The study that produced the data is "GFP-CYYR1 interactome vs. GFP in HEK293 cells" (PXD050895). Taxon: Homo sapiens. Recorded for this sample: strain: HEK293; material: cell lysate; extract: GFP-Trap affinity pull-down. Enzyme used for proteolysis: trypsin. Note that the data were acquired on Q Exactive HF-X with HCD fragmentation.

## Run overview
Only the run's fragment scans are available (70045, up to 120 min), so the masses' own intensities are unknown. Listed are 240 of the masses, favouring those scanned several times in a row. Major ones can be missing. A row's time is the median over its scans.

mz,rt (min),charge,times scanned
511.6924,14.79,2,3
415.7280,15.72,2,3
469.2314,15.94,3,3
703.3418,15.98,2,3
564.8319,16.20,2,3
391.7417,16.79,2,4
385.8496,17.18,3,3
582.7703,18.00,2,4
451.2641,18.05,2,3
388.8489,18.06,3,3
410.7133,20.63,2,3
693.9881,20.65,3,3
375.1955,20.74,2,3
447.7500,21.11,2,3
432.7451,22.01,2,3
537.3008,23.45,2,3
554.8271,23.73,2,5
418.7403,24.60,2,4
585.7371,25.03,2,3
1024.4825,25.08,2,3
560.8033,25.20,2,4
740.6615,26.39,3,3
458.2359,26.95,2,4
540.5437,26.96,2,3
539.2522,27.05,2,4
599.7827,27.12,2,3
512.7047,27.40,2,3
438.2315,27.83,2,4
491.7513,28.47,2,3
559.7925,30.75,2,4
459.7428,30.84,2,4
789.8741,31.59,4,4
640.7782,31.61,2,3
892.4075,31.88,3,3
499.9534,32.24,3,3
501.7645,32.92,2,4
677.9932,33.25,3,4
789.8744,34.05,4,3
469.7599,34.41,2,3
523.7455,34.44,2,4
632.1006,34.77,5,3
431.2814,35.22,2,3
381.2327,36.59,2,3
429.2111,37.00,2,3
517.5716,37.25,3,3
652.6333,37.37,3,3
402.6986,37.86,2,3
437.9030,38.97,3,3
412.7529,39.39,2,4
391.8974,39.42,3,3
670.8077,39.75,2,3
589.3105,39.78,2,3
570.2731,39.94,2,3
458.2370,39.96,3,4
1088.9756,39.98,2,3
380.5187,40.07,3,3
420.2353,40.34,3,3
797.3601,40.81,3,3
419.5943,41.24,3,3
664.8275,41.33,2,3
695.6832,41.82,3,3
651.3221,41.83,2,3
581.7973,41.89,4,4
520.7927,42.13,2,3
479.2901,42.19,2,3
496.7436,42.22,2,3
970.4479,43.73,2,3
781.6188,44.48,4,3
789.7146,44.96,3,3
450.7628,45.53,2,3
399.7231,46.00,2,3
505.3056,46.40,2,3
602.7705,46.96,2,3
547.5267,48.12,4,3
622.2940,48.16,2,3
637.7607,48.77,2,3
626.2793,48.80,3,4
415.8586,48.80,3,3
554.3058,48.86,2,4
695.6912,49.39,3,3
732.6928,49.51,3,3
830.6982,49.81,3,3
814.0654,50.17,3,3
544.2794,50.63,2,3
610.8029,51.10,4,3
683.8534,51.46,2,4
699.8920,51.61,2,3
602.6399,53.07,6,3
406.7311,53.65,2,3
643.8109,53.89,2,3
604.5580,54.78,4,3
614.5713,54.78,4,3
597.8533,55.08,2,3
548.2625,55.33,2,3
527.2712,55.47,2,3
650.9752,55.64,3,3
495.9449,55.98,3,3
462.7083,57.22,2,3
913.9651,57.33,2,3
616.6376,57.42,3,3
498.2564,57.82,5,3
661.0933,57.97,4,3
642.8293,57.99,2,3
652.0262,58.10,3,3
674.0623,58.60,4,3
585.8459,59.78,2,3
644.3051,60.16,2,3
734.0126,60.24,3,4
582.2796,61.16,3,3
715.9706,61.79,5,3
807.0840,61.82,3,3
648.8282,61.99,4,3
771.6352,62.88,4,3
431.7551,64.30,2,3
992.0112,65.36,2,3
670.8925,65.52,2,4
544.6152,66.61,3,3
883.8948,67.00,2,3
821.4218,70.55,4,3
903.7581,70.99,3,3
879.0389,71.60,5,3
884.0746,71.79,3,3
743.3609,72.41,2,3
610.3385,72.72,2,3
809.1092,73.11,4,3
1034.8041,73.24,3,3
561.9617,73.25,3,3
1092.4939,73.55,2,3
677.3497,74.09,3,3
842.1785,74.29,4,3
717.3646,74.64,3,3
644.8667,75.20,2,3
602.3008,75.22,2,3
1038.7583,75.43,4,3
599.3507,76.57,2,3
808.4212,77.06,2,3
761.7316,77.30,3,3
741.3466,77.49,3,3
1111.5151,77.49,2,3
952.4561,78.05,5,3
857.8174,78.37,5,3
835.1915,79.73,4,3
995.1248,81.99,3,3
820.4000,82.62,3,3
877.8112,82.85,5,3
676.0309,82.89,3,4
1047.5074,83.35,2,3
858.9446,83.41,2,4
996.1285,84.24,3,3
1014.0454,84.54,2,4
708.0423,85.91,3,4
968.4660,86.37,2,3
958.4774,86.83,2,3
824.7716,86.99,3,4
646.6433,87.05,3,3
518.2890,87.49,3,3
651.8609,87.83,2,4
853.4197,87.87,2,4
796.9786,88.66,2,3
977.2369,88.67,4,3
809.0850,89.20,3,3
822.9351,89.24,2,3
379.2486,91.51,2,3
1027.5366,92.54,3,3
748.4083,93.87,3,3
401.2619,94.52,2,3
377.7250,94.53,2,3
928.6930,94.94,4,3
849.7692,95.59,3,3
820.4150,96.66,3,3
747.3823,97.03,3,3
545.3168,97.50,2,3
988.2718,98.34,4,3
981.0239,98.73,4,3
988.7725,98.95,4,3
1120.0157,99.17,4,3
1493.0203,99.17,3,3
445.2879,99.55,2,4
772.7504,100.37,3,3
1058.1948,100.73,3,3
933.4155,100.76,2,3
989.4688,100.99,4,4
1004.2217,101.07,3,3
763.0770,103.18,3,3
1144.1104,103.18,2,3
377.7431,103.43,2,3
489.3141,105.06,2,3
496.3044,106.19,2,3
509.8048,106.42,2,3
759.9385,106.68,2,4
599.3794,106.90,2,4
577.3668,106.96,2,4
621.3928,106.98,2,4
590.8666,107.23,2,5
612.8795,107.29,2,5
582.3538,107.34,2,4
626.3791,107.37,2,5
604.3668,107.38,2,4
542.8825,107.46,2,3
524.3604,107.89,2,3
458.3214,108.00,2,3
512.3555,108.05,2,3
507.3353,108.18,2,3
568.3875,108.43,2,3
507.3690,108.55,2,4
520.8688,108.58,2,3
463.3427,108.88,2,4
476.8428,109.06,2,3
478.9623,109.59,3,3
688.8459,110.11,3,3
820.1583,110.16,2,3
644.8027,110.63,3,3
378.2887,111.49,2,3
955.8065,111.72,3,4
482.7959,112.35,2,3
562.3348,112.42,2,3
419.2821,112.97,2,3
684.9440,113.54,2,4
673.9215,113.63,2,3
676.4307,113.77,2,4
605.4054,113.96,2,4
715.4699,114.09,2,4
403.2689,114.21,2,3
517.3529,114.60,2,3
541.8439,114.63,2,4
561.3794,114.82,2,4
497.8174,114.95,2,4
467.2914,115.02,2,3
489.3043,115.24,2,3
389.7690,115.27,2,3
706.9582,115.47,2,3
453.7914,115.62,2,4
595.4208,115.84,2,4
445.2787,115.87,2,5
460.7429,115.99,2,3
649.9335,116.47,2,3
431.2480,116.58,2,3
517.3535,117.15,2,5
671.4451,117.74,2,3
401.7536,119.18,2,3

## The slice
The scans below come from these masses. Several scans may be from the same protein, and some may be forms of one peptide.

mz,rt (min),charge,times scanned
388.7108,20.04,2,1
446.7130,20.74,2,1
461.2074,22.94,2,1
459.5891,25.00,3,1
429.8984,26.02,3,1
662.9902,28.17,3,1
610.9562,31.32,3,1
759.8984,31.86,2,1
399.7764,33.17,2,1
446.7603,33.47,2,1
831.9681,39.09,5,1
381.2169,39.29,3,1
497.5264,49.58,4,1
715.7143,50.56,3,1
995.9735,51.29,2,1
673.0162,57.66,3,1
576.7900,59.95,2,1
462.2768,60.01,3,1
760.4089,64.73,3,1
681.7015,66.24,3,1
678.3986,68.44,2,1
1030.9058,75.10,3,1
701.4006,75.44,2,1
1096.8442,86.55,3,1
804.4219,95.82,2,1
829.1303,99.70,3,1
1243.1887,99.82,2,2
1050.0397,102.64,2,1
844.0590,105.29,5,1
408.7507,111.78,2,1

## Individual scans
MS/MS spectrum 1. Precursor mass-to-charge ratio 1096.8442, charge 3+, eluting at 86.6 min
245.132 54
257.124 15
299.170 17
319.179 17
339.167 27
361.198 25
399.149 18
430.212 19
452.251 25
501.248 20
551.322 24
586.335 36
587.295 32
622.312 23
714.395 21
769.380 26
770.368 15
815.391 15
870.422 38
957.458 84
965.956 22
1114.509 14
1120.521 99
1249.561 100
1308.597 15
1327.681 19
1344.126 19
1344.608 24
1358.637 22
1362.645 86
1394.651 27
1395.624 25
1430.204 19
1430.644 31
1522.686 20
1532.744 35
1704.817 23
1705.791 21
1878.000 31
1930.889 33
Ion assignments: 361.198 = y2 | 622.312 = y4 | 769.380 = y5 | 870.422 = y6 | 957.458 = y7 | 1120.521 = y8 | 1249.561 = y9 | 1362.645 = y10 | 1532.744 = y12 | 1704.817 = y14 | 1930.889 = y16 | 965.956 = y16++ | 1308.597 = y22++ | 1344.126 = y23++ | 1394.651 = y24++ | 1522.686 = y27++ | 245.132 = b2 | 430.212 = b4 | 501.248 = b5 | 1358.637 = b13 | 815.391 = y13-H2O++ | 257.124 = internal GQA | 299.170 = internal IGQ | 399.149 = internal PEGD
Top hit: MIGQATAADQEKNPEGDGLLEYSTFNFWR
Assignment confidence: 99%
Source protein: Protein AF1q (MLLT11, Q13015)

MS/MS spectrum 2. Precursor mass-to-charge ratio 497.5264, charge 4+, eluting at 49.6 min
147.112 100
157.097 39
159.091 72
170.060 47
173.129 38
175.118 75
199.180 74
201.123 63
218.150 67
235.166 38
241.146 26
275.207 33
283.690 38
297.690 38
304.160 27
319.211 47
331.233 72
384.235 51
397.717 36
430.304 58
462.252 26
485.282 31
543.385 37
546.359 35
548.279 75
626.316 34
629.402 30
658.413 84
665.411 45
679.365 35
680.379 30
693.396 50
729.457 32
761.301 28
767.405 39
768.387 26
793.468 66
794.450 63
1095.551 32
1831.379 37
Ion assignments: 147.112 = y1 | 275.207 = y2 | 546.359 = y5 | 693.396 = y6 | 462.252 = y8++ | 1095.551 = y10 | 548.279 = y10++ | 384.235 = b3 | 297.690 = b5++ | 665.411 = b6 | 793.468 = b8
Top hit: LNRLPAAGVGDMVM[Oxidation]ATVKK
Assignment confidence: 95%
Source protein: Large ribosomal subunit protein uL14 (RPL23, P62829)
Probably mixed in: WKDSDEADLVLAK (3+), giving 218.150 = y2 | 331.233 = y3 | 430.304 = y4 | 543.385 = y5 | 658.413 = y6

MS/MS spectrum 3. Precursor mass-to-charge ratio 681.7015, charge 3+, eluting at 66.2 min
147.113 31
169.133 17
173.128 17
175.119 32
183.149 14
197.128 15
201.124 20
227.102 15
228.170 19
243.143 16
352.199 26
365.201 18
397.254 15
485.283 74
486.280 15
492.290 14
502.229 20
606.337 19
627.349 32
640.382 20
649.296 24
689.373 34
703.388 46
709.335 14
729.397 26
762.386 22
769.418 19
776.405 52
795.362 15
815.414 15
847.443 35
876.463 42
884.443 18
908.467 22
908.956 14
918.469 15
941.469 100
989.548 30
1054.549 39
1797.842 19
Ion assignments: 147.113 = y1 | 397.254 = y3 | 640.382 = y6 | 769.418 = y7 | 884.443 = y8 | 941.469 = y9 | 1054.549 = y10 | 908.467 = y16++ | 228.170 = b2 | 729.397 = b6 | 365.201 = b6++ | 876.463 = b7 | 989.548 = b8 | 815.414 = b15-NH3++ | 169.133 = internal VP-CO | 197.128 = internal VP | 227.102 = internal PE | 352.199 = internal THL | 502.229 = internal PEFQ | 649.296 = internal PEFQF | 762.386 = internal PEFQFL
Top hit: KVPEFQFLIGDEAATHLK
Assignment confidence: 99%
Source protein: Mannose-6-phosphate isomerase (MPI, P34949)

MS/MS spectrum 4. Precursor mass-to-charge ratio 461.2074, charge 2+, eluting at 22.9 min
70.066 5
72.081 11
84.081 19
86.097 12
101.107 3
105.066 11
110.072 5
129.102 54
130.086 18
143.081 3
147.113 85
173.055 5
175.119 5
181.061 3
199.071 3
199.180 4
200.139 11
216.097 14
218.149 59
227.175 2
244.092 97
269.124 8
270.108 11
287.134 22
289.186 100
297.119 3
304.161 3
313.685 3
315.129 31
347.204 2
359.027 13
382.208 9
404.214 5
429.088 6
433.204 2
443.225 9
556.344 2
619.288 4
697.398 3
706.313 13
Ion assignments: 175.119 = y1 | 304.161 = y2 | 433.204 = y3 | 619.288 = y4 | 706.313 = y5 | 216.097 = b2 | 287.134 = y2-NH3 | 199.071 = b2-NH3
Top hit: SQSWEER
Assignment confidence: 90%
Source protein: GRB10-interacting GYF protein 2 (GIGYF2, Q6Y7W6)

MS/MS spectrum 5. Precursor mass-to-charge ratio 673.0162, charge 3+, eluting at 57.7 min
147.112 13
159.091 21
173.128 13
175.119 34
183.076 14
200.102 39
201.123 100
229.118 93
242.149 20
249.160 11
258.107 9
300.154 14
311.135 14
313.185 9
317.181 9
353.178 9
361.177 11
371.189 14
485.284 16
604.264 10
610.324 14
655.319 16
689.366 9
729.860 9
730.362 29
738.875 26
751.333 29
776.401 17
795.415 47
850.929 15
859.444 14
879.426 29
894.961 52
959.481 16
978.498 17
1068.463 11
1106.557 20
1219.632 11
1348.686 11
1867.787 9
Ion assignments: 175.119 = y1 | 361.177 = y3 | 604.264 = y5 | 751.333 = y6 | 879.426 = y7 | 978.498 = y8 | 1106.557 = y9 | 1219.632 = y10 | 610.324 = y10++ | 1348.686 = y11 | 738.875 = y12++ | 795.415 = y13++ | 859.444 = y14++ | 894.961 = y15++ | 959.481 = y16++ | 229.118 = b2 | 300.154 = b3 | 729.860 = y12-H2O++ | 730.362 = y12-NH3++ | 850.929 = y14-NH3++ | 201.123 = a2 | 200.102 = internal AQ | 242.149 = internal QL | 258.107 = internal QE | 313.185 = internal AQL | 353.178 = internal LQE-H2O | 371.189 = internal LQE
Top hit: VEAQLQELQVKFNEGER
Assignment confidence: 99%
Source protein: Myosin-9 (MYH9, P35579)

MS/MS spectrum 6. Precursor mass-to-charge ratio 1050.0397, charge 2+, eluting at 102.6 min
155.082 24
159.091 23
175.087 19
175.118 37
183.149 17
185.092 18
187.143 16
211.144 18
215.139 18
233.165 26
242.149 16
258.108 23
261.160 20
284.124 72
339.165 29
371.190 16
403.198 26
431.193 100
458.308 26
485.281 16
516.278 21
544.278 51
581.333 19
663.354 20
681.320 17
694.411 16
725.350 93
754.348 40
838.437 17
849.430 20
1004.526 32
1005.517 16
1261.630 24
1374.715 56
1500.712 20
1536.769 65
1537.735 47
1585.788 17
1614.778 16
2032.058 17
Ion assignments: 725.350 = y6 | 838.437 = y7 | 681.320 = b5 | 1004.526 = b8 | 1261.630 = b10 | 1374.715 = b11 | 284.124 = internal PGE | 371.190 = internal LQE | 694.411 = internal PLLQEI
Top hit: FKFEEPLLQEIPGEFIY
Assignment confidence: 90%
Source protein: Serine/threonine-protein kinase 17A (STK17A, Q9UEE5)

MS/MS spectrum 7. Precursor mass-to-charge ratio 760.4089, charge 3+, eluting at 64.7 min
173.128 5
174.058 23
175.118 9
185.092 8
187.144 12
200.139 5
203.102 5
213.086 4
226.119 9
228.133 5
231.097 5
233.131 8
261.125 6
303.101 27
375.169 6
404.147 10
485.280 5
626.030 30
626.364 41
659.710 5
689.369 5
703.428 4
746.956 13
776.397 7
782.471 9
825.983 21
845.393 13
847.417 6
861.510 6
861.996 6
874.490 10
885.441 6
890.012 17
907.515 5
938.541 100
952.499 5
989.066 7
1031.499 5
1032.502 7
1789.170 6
Ion assignments: 703.428 = y13++ | 746.956 = y14++ | 782.471 = y15++ | 825.983 = y16++ | 861.510 = y17++ | 890.012 = y18++ | 938.541 = y19++ | 626.030 = y19+++ | 989.066 = y20++ | 659.710 = y20+++ | 174.058 = b1 | 303.101 = b2 | 404.147 = b3 | 203.102 = internal ET-CO | 213.086 = internal ET-H2O | 226.119 = internal PGA | 231.097 = internal ET | 626.364 = y19+++ iso1
Top hit: [Acetyl]-METPGASASSLLLPAASRPPRK
Assignment confidence: 90%
Source protein: Splicing factor ESS-2 homolog (ESS2, Q96DF8)

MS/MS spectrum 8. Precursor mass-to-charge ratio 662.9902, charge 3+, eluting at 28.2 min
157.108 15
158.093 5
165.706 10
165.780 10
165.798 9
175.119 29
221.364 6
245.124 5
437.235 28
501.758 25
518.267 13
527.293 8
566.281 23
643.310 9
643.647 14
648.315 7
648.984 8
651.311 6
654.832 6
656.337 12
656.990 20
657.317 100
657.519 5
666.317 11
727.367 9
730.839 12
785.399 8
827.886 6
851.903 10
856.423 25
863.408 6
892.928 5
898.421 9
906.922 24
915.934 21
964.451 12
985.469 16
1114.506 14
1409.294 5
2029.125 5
Ion assignments: 175.119 = y1 | 518.267 = y5 | 437.235 = y8++ | 501.758 = y9++ | 566.281 = y10++ | 666.317 = y12++ | 730.839 = y13++ | 851.903 = y15++ | 915.934 = y16++ | 527.293 = b4 | 656.337 = b5 | 727.367 = b6 | 856.423 = b7 | 985.469 = b8 | 1114.506 = b9 | 827.886 = b14++ | 863.408 = b15++ | 906.922 = b16++ | 157.108 = y1-H2O | 158.093 = y1-NH3 | 245.124 = y2-NH3 | 785.399 = y7-NH3 | 898.421 = b16-NH3++ | 656.990 = parent-H2O+++ | 657.317 = parent-NH3+++
Top hit: RQLEEAEEEAQRANASR
Assignment confidence: 99%
Source protein: Myosin-9 (MYH9, P35579)

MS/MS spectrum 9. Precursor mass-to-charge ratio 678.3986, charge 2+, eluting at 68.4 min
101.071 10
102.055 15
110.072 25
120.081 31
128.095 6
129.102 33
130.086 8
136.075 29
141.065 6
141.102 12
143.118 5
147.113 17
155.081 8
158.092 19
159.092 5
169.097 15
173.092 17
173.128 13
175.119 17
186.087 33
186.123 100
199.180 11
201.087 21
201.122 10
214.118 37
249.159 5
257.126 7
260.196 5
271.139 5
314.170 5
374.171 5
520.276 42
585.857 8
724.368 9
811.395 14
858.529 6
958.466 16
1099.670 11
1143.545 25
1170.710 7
Ion assignments: 147.113 = y1 | 260.196 = y2 | 858.529 = y7 | 1099.670 = y10 | 1170.710 = y11 | 585.857 = y11++ | 186.087 = b2 | 257.126 = b3 | 129.102 = y1-H2O | 130.086 = y1-NH3 | 158.092 = a2 | 102.055 = immonium E
Top hit: NAAGALDLLKELK
Assignment confidence: 90%
Source protein: Transcription elongation factor A protein 1 (TCEA1, P23193)
Probably mixed in: NVGQFSGFPFEK (2+), giving 214.118 = b2 | 271.139 = b3 | 520.276 = y4 | 724.368 = y6 | 811.395 = y7 | 958.466 = y8 | 1143.545 = y10

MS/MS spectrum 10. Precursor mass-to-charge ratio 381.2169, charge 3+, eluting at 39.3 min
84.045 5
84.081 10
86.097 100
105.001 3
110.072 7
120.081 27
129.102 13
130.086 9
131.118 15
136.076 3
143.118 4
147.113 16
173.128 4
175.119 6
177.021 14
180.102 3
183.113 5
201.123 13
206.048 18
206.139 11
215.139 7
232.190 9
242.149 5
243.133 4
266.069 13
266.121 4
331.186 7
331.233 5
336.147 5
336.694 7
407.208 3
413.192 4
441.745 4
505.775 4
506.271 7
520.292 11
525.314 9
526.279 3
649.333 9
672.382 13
Ion assignments: 147.113 = y1 | 331.233 = y3 | 525.314 = y5 | 672.382 = y6 | 336.694 = y6++ | 242.149 = b2 | 129.102 = y1-H2O | 130.086 = y1-NH3 | 441.745 = y8-H2O++ | 505.775 = y9-H2O++ | 413.192 = internal FGHA | 84.045 = immonium E-H2O | 84.081 = immonium K-NH3 | 86.097 = immonium L/I | 110.072 = immonium H | 120.081 = immonium F
Top hit: LQEVFGHAIK
Assignment confidence: 99%
Source protein: Arginine--tRNA ligase, cytoplasmic (RARS1, P54136)

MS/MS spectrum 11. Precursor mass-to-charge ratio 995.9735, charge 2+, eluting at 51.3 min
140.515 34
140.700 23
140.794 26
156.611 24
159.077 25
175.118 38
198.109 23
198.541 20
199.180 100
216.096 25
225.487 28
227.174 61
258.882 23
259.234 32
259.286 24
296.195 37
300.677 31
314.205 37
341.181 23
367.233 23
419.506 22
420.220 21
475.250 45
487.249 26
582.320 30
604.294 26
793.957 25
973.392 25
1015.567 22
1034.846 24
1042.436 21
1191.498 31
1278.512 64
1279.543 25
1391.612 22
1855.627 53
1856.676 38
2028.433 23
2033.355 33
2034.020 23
Ion assignments: 475.250 = y4 | 604.294 = y5 | 1191.498 = y10 | 1278.512 = y11 | 1391.612 = y12 | 227.174 = b2 | 314.205 = b3 | 296.195 = b3-H2O | 367.233 = b4-H2O | 582.320 = b6-H2O | 199.180 = a2
Top hit: LLSASQLSAEEEEEKQAE
Assignment confidence: 90%
Source protein: Homeobox protein Hox-B6 (HOXB6, P17509)

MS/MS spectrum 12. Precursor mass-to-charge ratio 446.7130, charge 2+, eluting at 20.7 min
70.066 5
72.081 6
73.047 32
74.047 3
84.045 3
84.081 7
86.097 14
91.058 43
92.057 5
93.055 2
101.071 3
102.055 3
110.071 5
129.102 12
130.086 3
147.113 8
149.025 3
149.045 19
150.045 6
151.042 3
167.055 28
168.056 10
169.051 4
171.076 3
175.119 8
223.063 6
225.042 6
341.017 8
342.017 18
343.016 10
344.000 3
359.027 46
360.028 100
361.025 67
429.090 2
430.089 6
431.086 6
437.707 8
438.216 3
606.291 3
Ion assignments: 147.113 = y1 | 606.291 = y5 | 129.102 = y1-H2O | 130.086 = y1-NH3 | 101.071 = a1 | 437.707 = parent-H2O++ | 84.045 = immonium E-H2O | 84.081 = immonium K-NH3 | 86.097 = immonium L/I | 102.055 = immonium E
Top hit: QSACNLEK
Assignment confidence: 90%
Source protein: Myosin-9 (MYH9, P35579)

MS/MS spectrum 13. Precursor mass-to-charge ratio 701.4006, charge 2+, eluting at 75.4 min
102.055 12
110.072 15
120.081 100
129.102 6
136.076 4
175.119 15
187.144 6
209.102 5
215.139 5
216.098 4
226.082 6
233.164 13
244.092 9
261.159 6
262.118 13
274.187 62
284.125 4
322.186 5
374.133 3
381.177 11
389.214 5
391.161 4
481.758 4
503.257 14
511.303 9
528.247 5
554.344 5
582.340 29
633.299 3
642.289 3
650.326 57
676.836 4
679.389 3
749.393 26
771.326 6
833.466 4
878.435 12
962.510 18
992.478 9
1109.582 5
Ion assignments: 175.119 = y1 | 274.187 = y2 | 215.139 = b2 | 187.144 = a2 | 102.055 = immonium E
Top hit: TLVSGLLLEDSVR
Assignment confidence: 45%
Source protein: Forkhead box protein O3B (FOXO3B, A0A2Z4LIS9), if the peptide is right

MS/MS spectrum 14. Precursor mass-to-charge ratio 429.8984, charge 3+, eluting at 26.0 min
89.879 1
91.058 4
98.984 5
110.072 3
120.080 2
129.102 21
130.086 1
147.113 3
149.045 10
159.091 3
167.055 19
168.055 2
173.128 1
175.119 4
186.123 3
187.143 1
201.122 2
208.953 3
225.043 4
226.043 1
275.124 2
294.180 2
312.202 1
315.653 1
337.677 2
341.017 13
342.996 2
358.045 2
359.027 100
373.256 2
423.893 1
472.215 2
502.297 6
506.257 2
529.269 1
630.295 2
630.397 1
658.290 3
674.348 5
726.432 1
Ion assignments: 175.119 = y1 | 373.256 = y3 | 502.297 = y4 | 630.397 = y5 | 472.215 = b4 | 658.290 = b5 | 630.295 = a5 | 423.893 = parent-H2O+++ | 159.091 = immonium W
Top hit: REEGWKEVVR
Assignment confidence: 90%
Source protein: Ankyrin repeat domain-containing protein 17 (ANKRD17, O75179) (or a close relative)

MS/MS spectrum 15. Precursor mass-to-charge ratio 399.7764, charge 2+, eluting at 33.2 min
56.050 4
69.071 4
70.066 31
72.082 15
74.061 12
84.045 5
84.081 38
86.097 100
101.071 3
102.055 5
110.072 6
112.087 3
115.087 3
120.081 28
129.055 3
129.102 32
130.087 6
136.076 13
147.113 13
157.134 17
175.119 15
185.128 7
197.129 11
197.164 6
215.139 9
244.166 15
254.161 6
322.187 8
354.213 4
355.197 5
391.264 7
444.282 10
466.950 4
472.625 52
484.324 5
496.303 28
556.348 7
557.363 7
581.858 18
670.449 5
Ion assignments: 147.113 = y1 | 444.282 = y4 | 557.363 = y5 | 670.449 = y6 | 129.102 = y1-H2O | 130.087 = y1-NH3 | 391.264 = parent-NH3++ | 70.066 = immonium P | 84.081 = immonium K-NH3 | 86.097 = immonium L/I
Top hit: KLLPSLK
Assignment confidence: 99%
Source protein: Protein FAM118B (FAM118B, Q9BPY3)

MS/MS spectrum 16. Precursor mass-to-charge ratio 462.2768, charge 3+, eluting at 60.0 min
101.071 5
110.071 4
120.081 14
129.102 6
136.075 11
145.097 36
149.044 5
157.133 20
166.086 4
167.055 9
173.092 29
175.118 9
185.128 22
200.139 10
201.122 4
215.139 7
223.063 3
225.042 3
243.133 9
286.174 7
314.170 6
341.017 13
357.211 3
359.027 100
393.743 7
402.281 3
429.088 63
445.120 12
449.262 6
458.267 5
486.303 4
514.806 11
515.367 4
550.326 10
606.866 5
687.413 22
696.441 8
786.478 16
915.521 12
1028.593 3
Ion assignments: 402.281 = y3 | 515.367 = y4 | 687.413 = y6 | 185.128 = b2 | 129.102 = y1-H2O | 157.133 = a2 | 101.071 = immonium Q
Top hit: LAVRQQGDLVRK at M+2
Assignment confidence: 65%
Other possibilities: LAVRQ[Deamidated]QGDLVRK at M+1 (5%); LAVRQQ[Deamidated]GDLVRK at M+1 (5%)
The extra dalton could be deamidation or an isotope peak.
Source protein: Glycine--tRNA ligase (GARS1, P41250), if the peptide is right

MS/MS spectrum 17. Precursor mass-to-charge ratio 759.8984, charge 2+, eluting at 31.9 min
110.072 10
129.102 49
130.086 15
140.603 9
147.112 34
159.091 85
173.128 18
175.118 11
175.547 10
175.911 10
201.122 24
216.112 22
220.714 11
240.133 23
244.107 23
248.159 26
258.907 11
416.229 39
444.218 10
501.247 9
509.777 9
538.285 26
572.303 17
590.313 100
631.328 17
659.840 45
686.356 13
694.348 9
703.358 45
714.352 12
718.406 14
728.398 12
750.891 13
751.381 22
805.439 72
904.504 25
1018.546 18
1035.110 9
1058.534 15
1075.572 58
Ion assignments: 147.112 = y1 | 248.159 = y2 | 590.313 = y6 | 718.406 = y7 | 805.439 = y8 | 904.504 = y9 | 1018.546 = y10 | 509.777 = y10++ | 1075.572 = y11 | 538.285 = y11++ | 631.328 = y12++ | 659.840 = y13++ | 703.358 = y14++ | 201.122 = b2 | 444.218 = b4 | 501.247 = b5 | 714.352 = b7 | 129.102 = y1-H2O | 130.086 = y1-NH3 | 572.303 = y6-H2O | 1058.534 = y11-NH3 | 694.348 = y14-H2O++ | 240.133 = b3-H2O | 173.128 = a2 | 416.229 = a4 | 686.356 = a7 | 750.891 = parent-H2O++ | 751.381 = parent-NH3++ | 216.112 = internal GW-CO | 244.107 = internal GW | 159.091 = immonium W
Top hit: LSGWGNVSKPSGTTK
Assignment confidence: 99%
Source protein: GRB10-interacting GYF protein 2 (GIGYF2, Q6Y7W6)

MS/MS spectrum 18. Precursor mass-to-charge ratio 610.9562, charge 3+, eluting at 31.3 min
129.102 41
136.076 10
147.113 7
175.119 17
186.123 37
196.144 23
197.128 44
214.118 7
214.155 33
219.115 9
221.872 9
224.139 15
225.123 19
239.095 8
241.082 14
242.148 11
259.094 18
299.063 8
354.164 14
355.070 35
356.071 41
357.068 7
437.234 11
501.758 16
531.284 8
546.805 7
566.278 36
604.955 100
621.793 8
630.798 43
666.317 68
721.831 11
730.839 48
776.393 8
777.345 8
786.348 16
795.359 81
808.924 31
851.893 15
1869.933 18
Relative to scan 8, this peptide measures about 156.10 Da lighter. Shared peaks include that scan's y1, y8++, y9++, y10++, y12++, y13++ and y15++.
Ion assignments: 175.119 = y1 | 437.234 = y8++ | 501.758 = y9++ | 566.278 = y10++ | 630.798 = y11++ | 666.317 = y12++ | 730.839 = y13++ | 795.359 = y14++ | 851.893 = y15++ | 242.148 = b2 | 621.793 = y11-H2O++ | 721.831 = y13-H2O++ | 786.348 = y14-H2O++ | 224.139 = b2-H2O | 225.123 = b2-NH3 | 354.164 = b3-NH3 | 214.155 = a2 | 604.955 = parent-H2O+++ | 241.082 = internal EE-H2O | 259.094 = internal EE
Top hit: QLEEAEEEAQRANASR
Assignment confidence: 99%
Source protein: Myosin-9 (MYH9, P35579)

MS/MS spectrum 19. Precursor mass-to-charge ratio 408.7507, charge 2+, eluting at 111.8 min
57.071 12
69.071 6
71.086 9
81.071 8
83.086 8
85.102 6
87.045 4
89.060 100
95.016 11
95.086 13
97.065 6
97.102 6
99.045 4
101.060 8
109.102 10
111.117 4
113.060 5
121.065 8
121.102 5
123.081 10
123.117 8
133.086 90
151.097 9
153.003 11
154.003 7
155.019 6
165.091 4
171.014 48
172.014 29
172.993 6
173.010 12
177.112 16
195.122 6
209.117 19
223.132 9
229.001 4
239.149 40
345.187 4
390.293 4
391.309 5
Ion assignments: no ion series assigned
Top hit: no peptide assigned

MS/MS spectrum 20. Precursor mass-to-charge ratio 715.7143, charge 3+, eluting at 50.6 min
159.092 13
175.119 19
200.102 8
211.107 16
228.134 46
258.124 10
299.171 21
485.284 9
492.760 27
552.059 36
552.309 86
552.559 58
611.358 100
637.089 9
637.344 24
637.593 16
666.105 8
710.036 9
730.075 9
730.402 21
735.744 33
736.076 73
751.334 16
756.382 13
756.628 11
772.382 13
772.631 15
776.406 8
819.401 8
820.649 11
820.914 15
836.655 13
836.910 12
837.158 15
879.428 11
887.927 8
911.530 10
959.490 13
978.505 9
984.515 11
Compared with scan 5, the neutral mass is about 128.09 Da heavier. Recurring here: scan 5's y1, y6, y7, y8 and y16++.
Ion assignments: 175.119 = y1 | 751.334 = y6 | 879.428 = y7 | 978.505 = y8 | 959.490 = y16++ | 710.036 = parent-NH3+++
Top hit: KVEAQLQELQVKFNEGER
Assignment confidence: 90%
Source protein: Myosin-9 (MYH9, P35579)

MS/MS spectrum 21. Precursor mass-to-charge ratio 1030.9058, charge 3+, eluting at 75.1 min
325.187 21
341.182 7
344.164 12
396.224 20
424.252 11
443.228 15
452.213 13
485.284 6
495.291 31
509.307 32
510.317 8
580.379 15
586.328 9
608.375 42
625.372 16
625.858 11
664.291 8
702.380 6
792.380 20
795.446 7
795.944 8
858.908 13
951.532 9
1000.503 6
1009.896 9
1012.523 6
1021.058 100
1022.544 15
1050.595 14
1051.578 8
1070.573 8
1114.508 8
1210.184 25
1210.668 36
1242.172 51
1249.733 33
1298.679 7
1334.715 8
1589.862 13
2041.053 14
Ion assignments: 1249.733 = y12 | 625.372 = y12++ | 795.446 = y15++ | 1021.058 = y19++ | 1070.573 = y20++ | 1242.172 = y23++ | 424.252 = b4 | 495.291 = b5 | 608.375 = b6 | 951.532 = b9 | 1050.595 = b10 | 580.379 = a6 | 325.187 = internal PVQ | 341.182 = internal PDK | 344.164 = internal PM[Oxidation]V | 396.224 = internal PVQA | 443.228 = internal PM[Oxidation]VV | 452.213 = internal PPQE | 509.307 = internal PVQAL | 664.291 = internal PPQEPD | 795.944 = y15++ iso1
Top hit: VPVQALPM[Oxidation]VVPPQEPDKPPANVATTLPIR
Assignment confidence: 90%
Source protein: Ankyrin repeat domain-containing protein 17 (ANKRD17, O75179)

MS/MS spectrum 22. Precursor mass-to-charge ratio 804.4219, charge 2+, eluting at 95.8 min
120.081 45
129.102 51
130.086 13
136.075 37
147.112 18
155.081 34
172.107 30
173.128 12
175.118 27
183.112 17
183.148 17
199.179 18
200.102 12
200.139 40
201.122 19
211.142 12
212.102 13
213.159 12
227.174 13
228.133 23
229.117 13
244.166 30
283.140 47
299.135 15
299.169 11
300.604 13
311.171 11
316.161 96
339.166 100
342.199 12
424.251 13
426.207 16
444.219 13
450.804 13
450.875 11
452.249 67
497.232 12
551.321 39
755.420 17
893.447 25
Ion assignments: no ion series assigned
Top hit: not identified

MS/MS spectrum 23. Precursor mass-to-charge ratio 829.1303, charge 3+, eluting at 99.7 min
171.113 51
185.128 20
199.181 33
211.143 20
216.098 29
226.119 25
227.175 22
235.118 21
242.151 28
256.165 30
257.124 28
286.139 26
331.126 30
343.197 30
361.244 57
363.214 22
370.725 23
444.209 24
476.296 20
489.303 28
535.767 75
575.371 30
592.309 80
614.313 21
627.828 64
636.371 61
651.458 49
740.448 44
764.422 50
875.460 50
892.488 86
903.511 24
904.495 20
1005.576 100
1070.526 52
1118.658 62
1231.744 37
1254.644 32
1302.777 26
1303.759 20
Ion assignments: 361.244 = y3 | 489.303 = y4 | 636.371 = y5 | 764.422 = y6 | 892.488 = y7 | 1005.576 = y8 | 1118.658 = y9 | 1231.744 = y10 | 1302.777 = y11 | 256.165 = b3 | 343.197 = b4 | 1070.526 = b10 | 1254.644 = b12 | 875.460 = y7-NH3 | 185.128 = internal AL | 199.181 = internal LL-CO | 216.098 = internal SQ | 227.175 = internal LL | 242.151 = internal QL | 257.124 = internal QQ
Top hit: AALSSQQQQQLALLLQQFQTLK
Assignment confidence: 99%
Source protein: GRB10-interacting GYF protein 2 (GIGYF2, Q6Y7W6)

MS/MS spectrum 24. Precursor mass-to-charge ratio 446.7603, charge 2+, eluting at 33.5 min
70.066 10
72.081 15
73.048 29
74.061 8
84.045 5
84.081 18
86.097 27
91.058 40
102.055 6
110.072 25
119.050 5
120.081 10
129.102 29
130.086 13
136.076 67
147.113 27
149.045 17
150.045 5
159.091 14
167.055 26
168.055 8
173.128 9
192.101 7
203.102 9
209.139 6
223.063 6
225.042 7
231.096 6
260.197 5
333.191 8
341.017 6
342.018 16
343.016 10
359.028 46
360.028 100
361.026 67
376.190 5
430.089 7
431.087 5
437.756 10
Ion assignments: 147.113 = y1 | 260.197 = y2 | 129.102 = y1-H2O | 130.086 = y1-NH3 | 173.128 = a2 | 437.756 = parent-H2O++ | 84.081 = immonium K-NH3 | 86.097 = immonium L/I | 120.081 = immonium F
Top hit: SIGDIFLK
Assignment confidence: 35%
Other possibilities: EKDFLLK (10%)
Different peptides fit this precursor.

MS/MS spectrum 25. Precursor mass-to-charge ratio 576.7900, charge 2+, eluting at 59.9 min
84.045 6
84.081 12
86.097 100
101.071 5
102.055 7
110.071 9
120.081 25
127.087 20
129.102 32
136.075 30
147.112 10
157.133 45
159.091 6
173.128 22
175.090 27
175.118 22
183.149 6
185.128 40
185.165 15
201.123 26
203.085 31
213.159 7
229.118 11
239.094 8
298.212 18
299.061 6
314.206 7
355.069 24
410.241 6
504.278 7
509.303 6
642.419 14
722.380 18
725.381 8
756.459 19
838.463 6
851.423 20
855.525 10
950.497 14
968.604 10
Ion assignments: 175.118 = y1 | 504.278 = y4 | 722.380 = y6 | 851.423 = y7 | 950.497 = y8 | 203.085 = b2 | 175.090 = a2 | 84.045 = immonium E-H2O | 86.097 = immonium L/I | 102.055 = immonium E | 120.081 = immonium F
Top hit: AMVEFATLDR
Assignment confidence: 99%
Source protein: E3 SUMO-protein ligase NSE2 (NSMCE2, Q96MF7)

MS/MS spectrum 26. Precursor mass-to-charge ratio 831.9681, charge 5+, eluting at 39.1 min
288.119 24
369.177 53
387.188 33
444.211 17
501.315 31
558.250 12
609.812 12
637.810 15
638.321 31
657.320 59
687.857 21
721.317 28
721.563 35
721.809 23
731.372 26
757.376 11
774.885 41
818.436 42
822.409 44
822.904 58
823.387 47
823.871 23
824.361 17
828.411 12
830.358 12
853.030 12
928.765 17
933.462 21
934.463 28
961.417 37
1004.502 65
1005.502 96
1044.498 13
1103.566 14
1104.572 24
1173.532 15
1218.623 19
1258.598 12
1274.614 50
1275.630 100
Ion assignments: no ion series assigned
Top hit: no confident match

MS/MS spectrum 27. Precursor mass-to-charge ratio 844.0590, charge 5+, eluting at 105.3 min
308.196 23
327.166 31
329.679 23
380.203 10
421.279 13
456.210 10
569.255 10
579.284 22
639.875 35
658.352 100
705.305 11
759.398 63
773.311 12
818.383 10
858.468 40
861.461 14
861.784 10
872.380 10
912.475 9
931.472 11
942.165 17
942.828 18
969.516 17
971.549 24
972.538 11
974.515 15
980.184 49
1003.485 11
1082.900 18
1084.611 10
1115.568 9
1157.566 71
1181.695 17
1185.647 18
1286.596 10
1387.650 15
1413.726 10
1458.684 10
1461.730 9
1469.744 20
Ion assignments: 658.352 = y6 | 329.679 = y6++ | 759.398 = y7 | 380.203 = y7++ | 858.468 = y8 | 971.549 = y9 | 1181.695 = y11 | 639.875 = y12++ | 912.475 = b16++ | 1185.647 = b21++ | 861.461 = b23+++ | 942.165 = b25+++ | 1469.744 = b26++ | 980.184 = b26+++ | 308.196 = internal PPL | 421.279 = internal PPLL | 569.255 = internal PDLEN
Top hit: NMINIISRLQEVFGHAIKAAYPDLENPPLLVTPSQQAK
Assignment confidence: 90%
Source protein: Arginine--tRNA ligase, cytoplasmic (RARS1, P54136)

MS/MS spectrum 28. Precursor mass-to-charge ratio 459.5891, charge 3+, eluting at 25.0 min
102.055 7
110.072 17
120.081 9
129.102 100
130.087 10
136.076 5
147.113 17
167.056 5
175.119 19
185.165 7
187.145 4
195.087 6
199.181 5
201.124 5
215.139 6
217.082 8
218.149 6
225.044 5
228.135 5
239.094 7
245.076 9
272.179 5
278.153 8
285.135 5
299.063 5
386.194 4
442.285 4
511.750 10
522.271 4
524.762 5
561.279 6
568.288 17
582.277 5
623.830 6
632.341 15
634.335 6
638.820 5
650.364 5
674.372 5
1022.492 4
Ion assignments: 147.113 = y1 | 650.364 = y5 | 1022.492 = y8 | 511.750 = y8++ | 568.288 = y9++ | 632.341 = y10++ | 129.102 = y1-H2O | 130.087 = y1-NH3 | 623.830 = y10-NH3++ | 102.055 = immonium E | 120.081 = immonium F
Top hit: IKINEEFKNNK
Assignment confidence: 99%
Source protein: Complex III assembly factor LYRM7 (LYRM7, Q5U5X0)

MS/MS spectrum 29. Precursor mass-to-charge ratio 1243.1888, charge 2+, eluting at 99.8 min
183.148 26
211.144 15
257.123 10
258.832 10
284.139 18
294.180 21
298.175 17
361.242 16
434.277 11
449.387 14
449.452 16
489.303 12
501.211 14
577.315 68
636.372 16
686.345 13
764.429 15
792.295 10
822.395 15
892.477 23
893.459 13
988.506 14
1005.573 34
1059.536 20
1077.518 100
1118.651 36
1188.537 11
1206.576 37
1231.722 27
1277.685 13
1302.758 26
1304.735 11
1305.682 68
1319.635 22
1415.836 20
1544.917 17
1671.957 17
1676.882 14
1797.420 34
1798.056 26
The same neutral mass as scan 23, at another charge and at about the same time. Shared peaks include that scan's y4, y5, y6, y7, y8, y9, y10 and y11.
Ion assignments: 361.242 = y3 | 489.303 = y4 | 636.372 = y5 | 764.429 = y6 | 892.477 = y7 | 1005.573 = y8 | 1118.651 = y9 | 1231.722 = y10 | 1302.758 = y11 | 1415.836 = y12 | 1671.957 = y14 | 686.345 = b7
Top hit: AALSSQQQQQLALLLQQFQTLK
Assignment confidence: 99%
Source protein: GRB10-interacting GYF protein 2 (GIGYF2, Q6Y7W6)

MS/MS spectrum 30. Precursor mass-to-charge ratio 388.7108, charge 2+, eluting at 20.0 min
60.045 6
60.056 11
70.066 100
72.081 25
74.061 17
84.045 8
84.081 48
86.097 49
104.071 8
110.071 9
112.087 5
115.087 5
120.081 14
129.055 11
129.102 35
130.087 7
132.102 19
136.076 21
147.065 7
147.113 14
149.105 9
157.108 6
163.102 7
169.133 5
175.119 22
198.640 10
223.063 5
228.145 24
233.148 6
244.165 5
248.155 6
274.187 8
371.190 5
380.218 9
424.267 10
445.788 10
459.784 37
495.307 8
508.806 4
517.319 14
Ion assignments: 132.102 = y1 | 233.148 = y2 | 74.061 = immonium T | 84.045 = immonium E-H2O | 84.081 = immonium K-NH3 | 86.097 = immonium L/I
Top hit: KGETQTL
Assignment confidence: 90%
Source protein: Gamma-glutamylcyclotransferase (GGCT, O75223)

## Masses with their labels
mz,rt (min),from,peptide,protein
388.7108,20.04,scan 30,KGETQTL,GGCT
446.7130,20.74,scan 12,QSACNLEK,MYH9
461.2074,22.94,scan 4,SQSWEER,GIGYF2
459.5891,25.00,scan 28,IKINEEFKNNK,LYRM7
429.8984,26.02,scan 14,REEGWKEVVR,ANKRD17 (or a close relative)
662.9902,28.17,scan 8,RQLEEAEEEAQRANASR,MYH9
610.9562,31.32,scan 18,QLEEAEEEAQRANASR,MYH9
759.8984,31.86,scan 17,LSGWGNVSKPSGTTK,GIGYF2
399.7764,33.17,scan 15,KLLPSLK,FAM118B
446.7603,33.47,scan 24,SIGDIFLK (only a guess),-
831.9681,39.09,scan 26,not assigned,-
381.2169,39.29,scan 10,LQEVFGHAIK,RARS1
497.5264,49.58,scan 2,LNRLPAAGVGDMVM[Oxidation]ATVKK,RPL23
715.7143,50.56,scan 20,KVEAQLQELQVKFNEGER,MYH9
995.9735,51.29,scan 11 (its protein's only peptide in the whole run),LLSASQLSAEEEEEKQAE,HOXB6 (rests on one peptide)
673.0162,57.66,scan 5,VEAQLQELQVKFNEGER,MYH9
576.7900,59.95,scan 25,AMVEFATLDR,NSMCE2
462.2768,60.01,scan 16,LAVRQQGDLVRK at M+2 (uncertain),"GARS1, if the peptide is right"
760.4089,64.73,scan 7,[Acetyl]-METPGASASSLLLPAASRPPRK,ESS2
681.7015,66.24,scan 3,KVPEFQFLIGDEAATHLK,MPI
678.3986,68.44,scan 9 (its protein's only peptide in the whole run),NAAGALDLLKELK,TCEA1 (rests on one peptide)
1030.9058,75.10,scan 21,VPVQALPM[Oxidation]VVPPQEPDKPPANVATTLPIR,ANKRD17
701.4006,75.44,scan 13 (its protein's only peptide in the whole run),TLVSGLLLEDSVR (only a guess),"FOXO3B, if the peptide is right (rests on one peptide)"
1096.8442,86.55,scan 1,MIGQATAADQEKNPEGDGLLEYSTFNFWR,MLLT11
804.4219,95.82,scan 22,not assigned,-
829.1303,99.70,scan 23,AALSSQQQQQLALLLQQFQTLK,GIGYF2
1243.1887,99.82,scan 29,AALSSQQQQQLALLLQQFQTLK,GIGYF2
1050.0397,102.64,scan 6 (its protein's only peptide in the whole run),FKFEEPLLQEIPGEFIY,STK17A (rests on one peptide)
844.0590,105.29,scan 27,NMINIISRLQEVFGHAIKAAYPDLENPPLLVTPSQQAK,RARS1
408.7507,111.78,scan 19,not assigned,-

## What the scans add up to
- Scans 4, 17, 23 and 29: 3 peptides of GRB10-interacting GYF protein 2 (GIGYF2, Q6Y7W6). These scans cover residues 158-164, 646-667 and 986-1000 of its 1299 residues.
- Scans 5, 8, 12, 18 and 20: 5 peptides of Myosin-9 (MYH9, P35579). These scans cover residues 1249-1266, 1434-1441 and 1877-1893 of its 1960 residues.
- Scans 10 and 27: 2 peptides of Arginine--tRNA ligase, cytoplasmic (RARS1, P54136). These scans cover residues 72-109 of its 660 residues.
- Scans 14 and 21: 2 peptides of Ankyrin repeat domain-containing protein 17 (ANKRD17, O75179). These scans cover residues 747-775 and 1716-1725 of its 2603 residues. 1 of the peptides could also come from a close relative.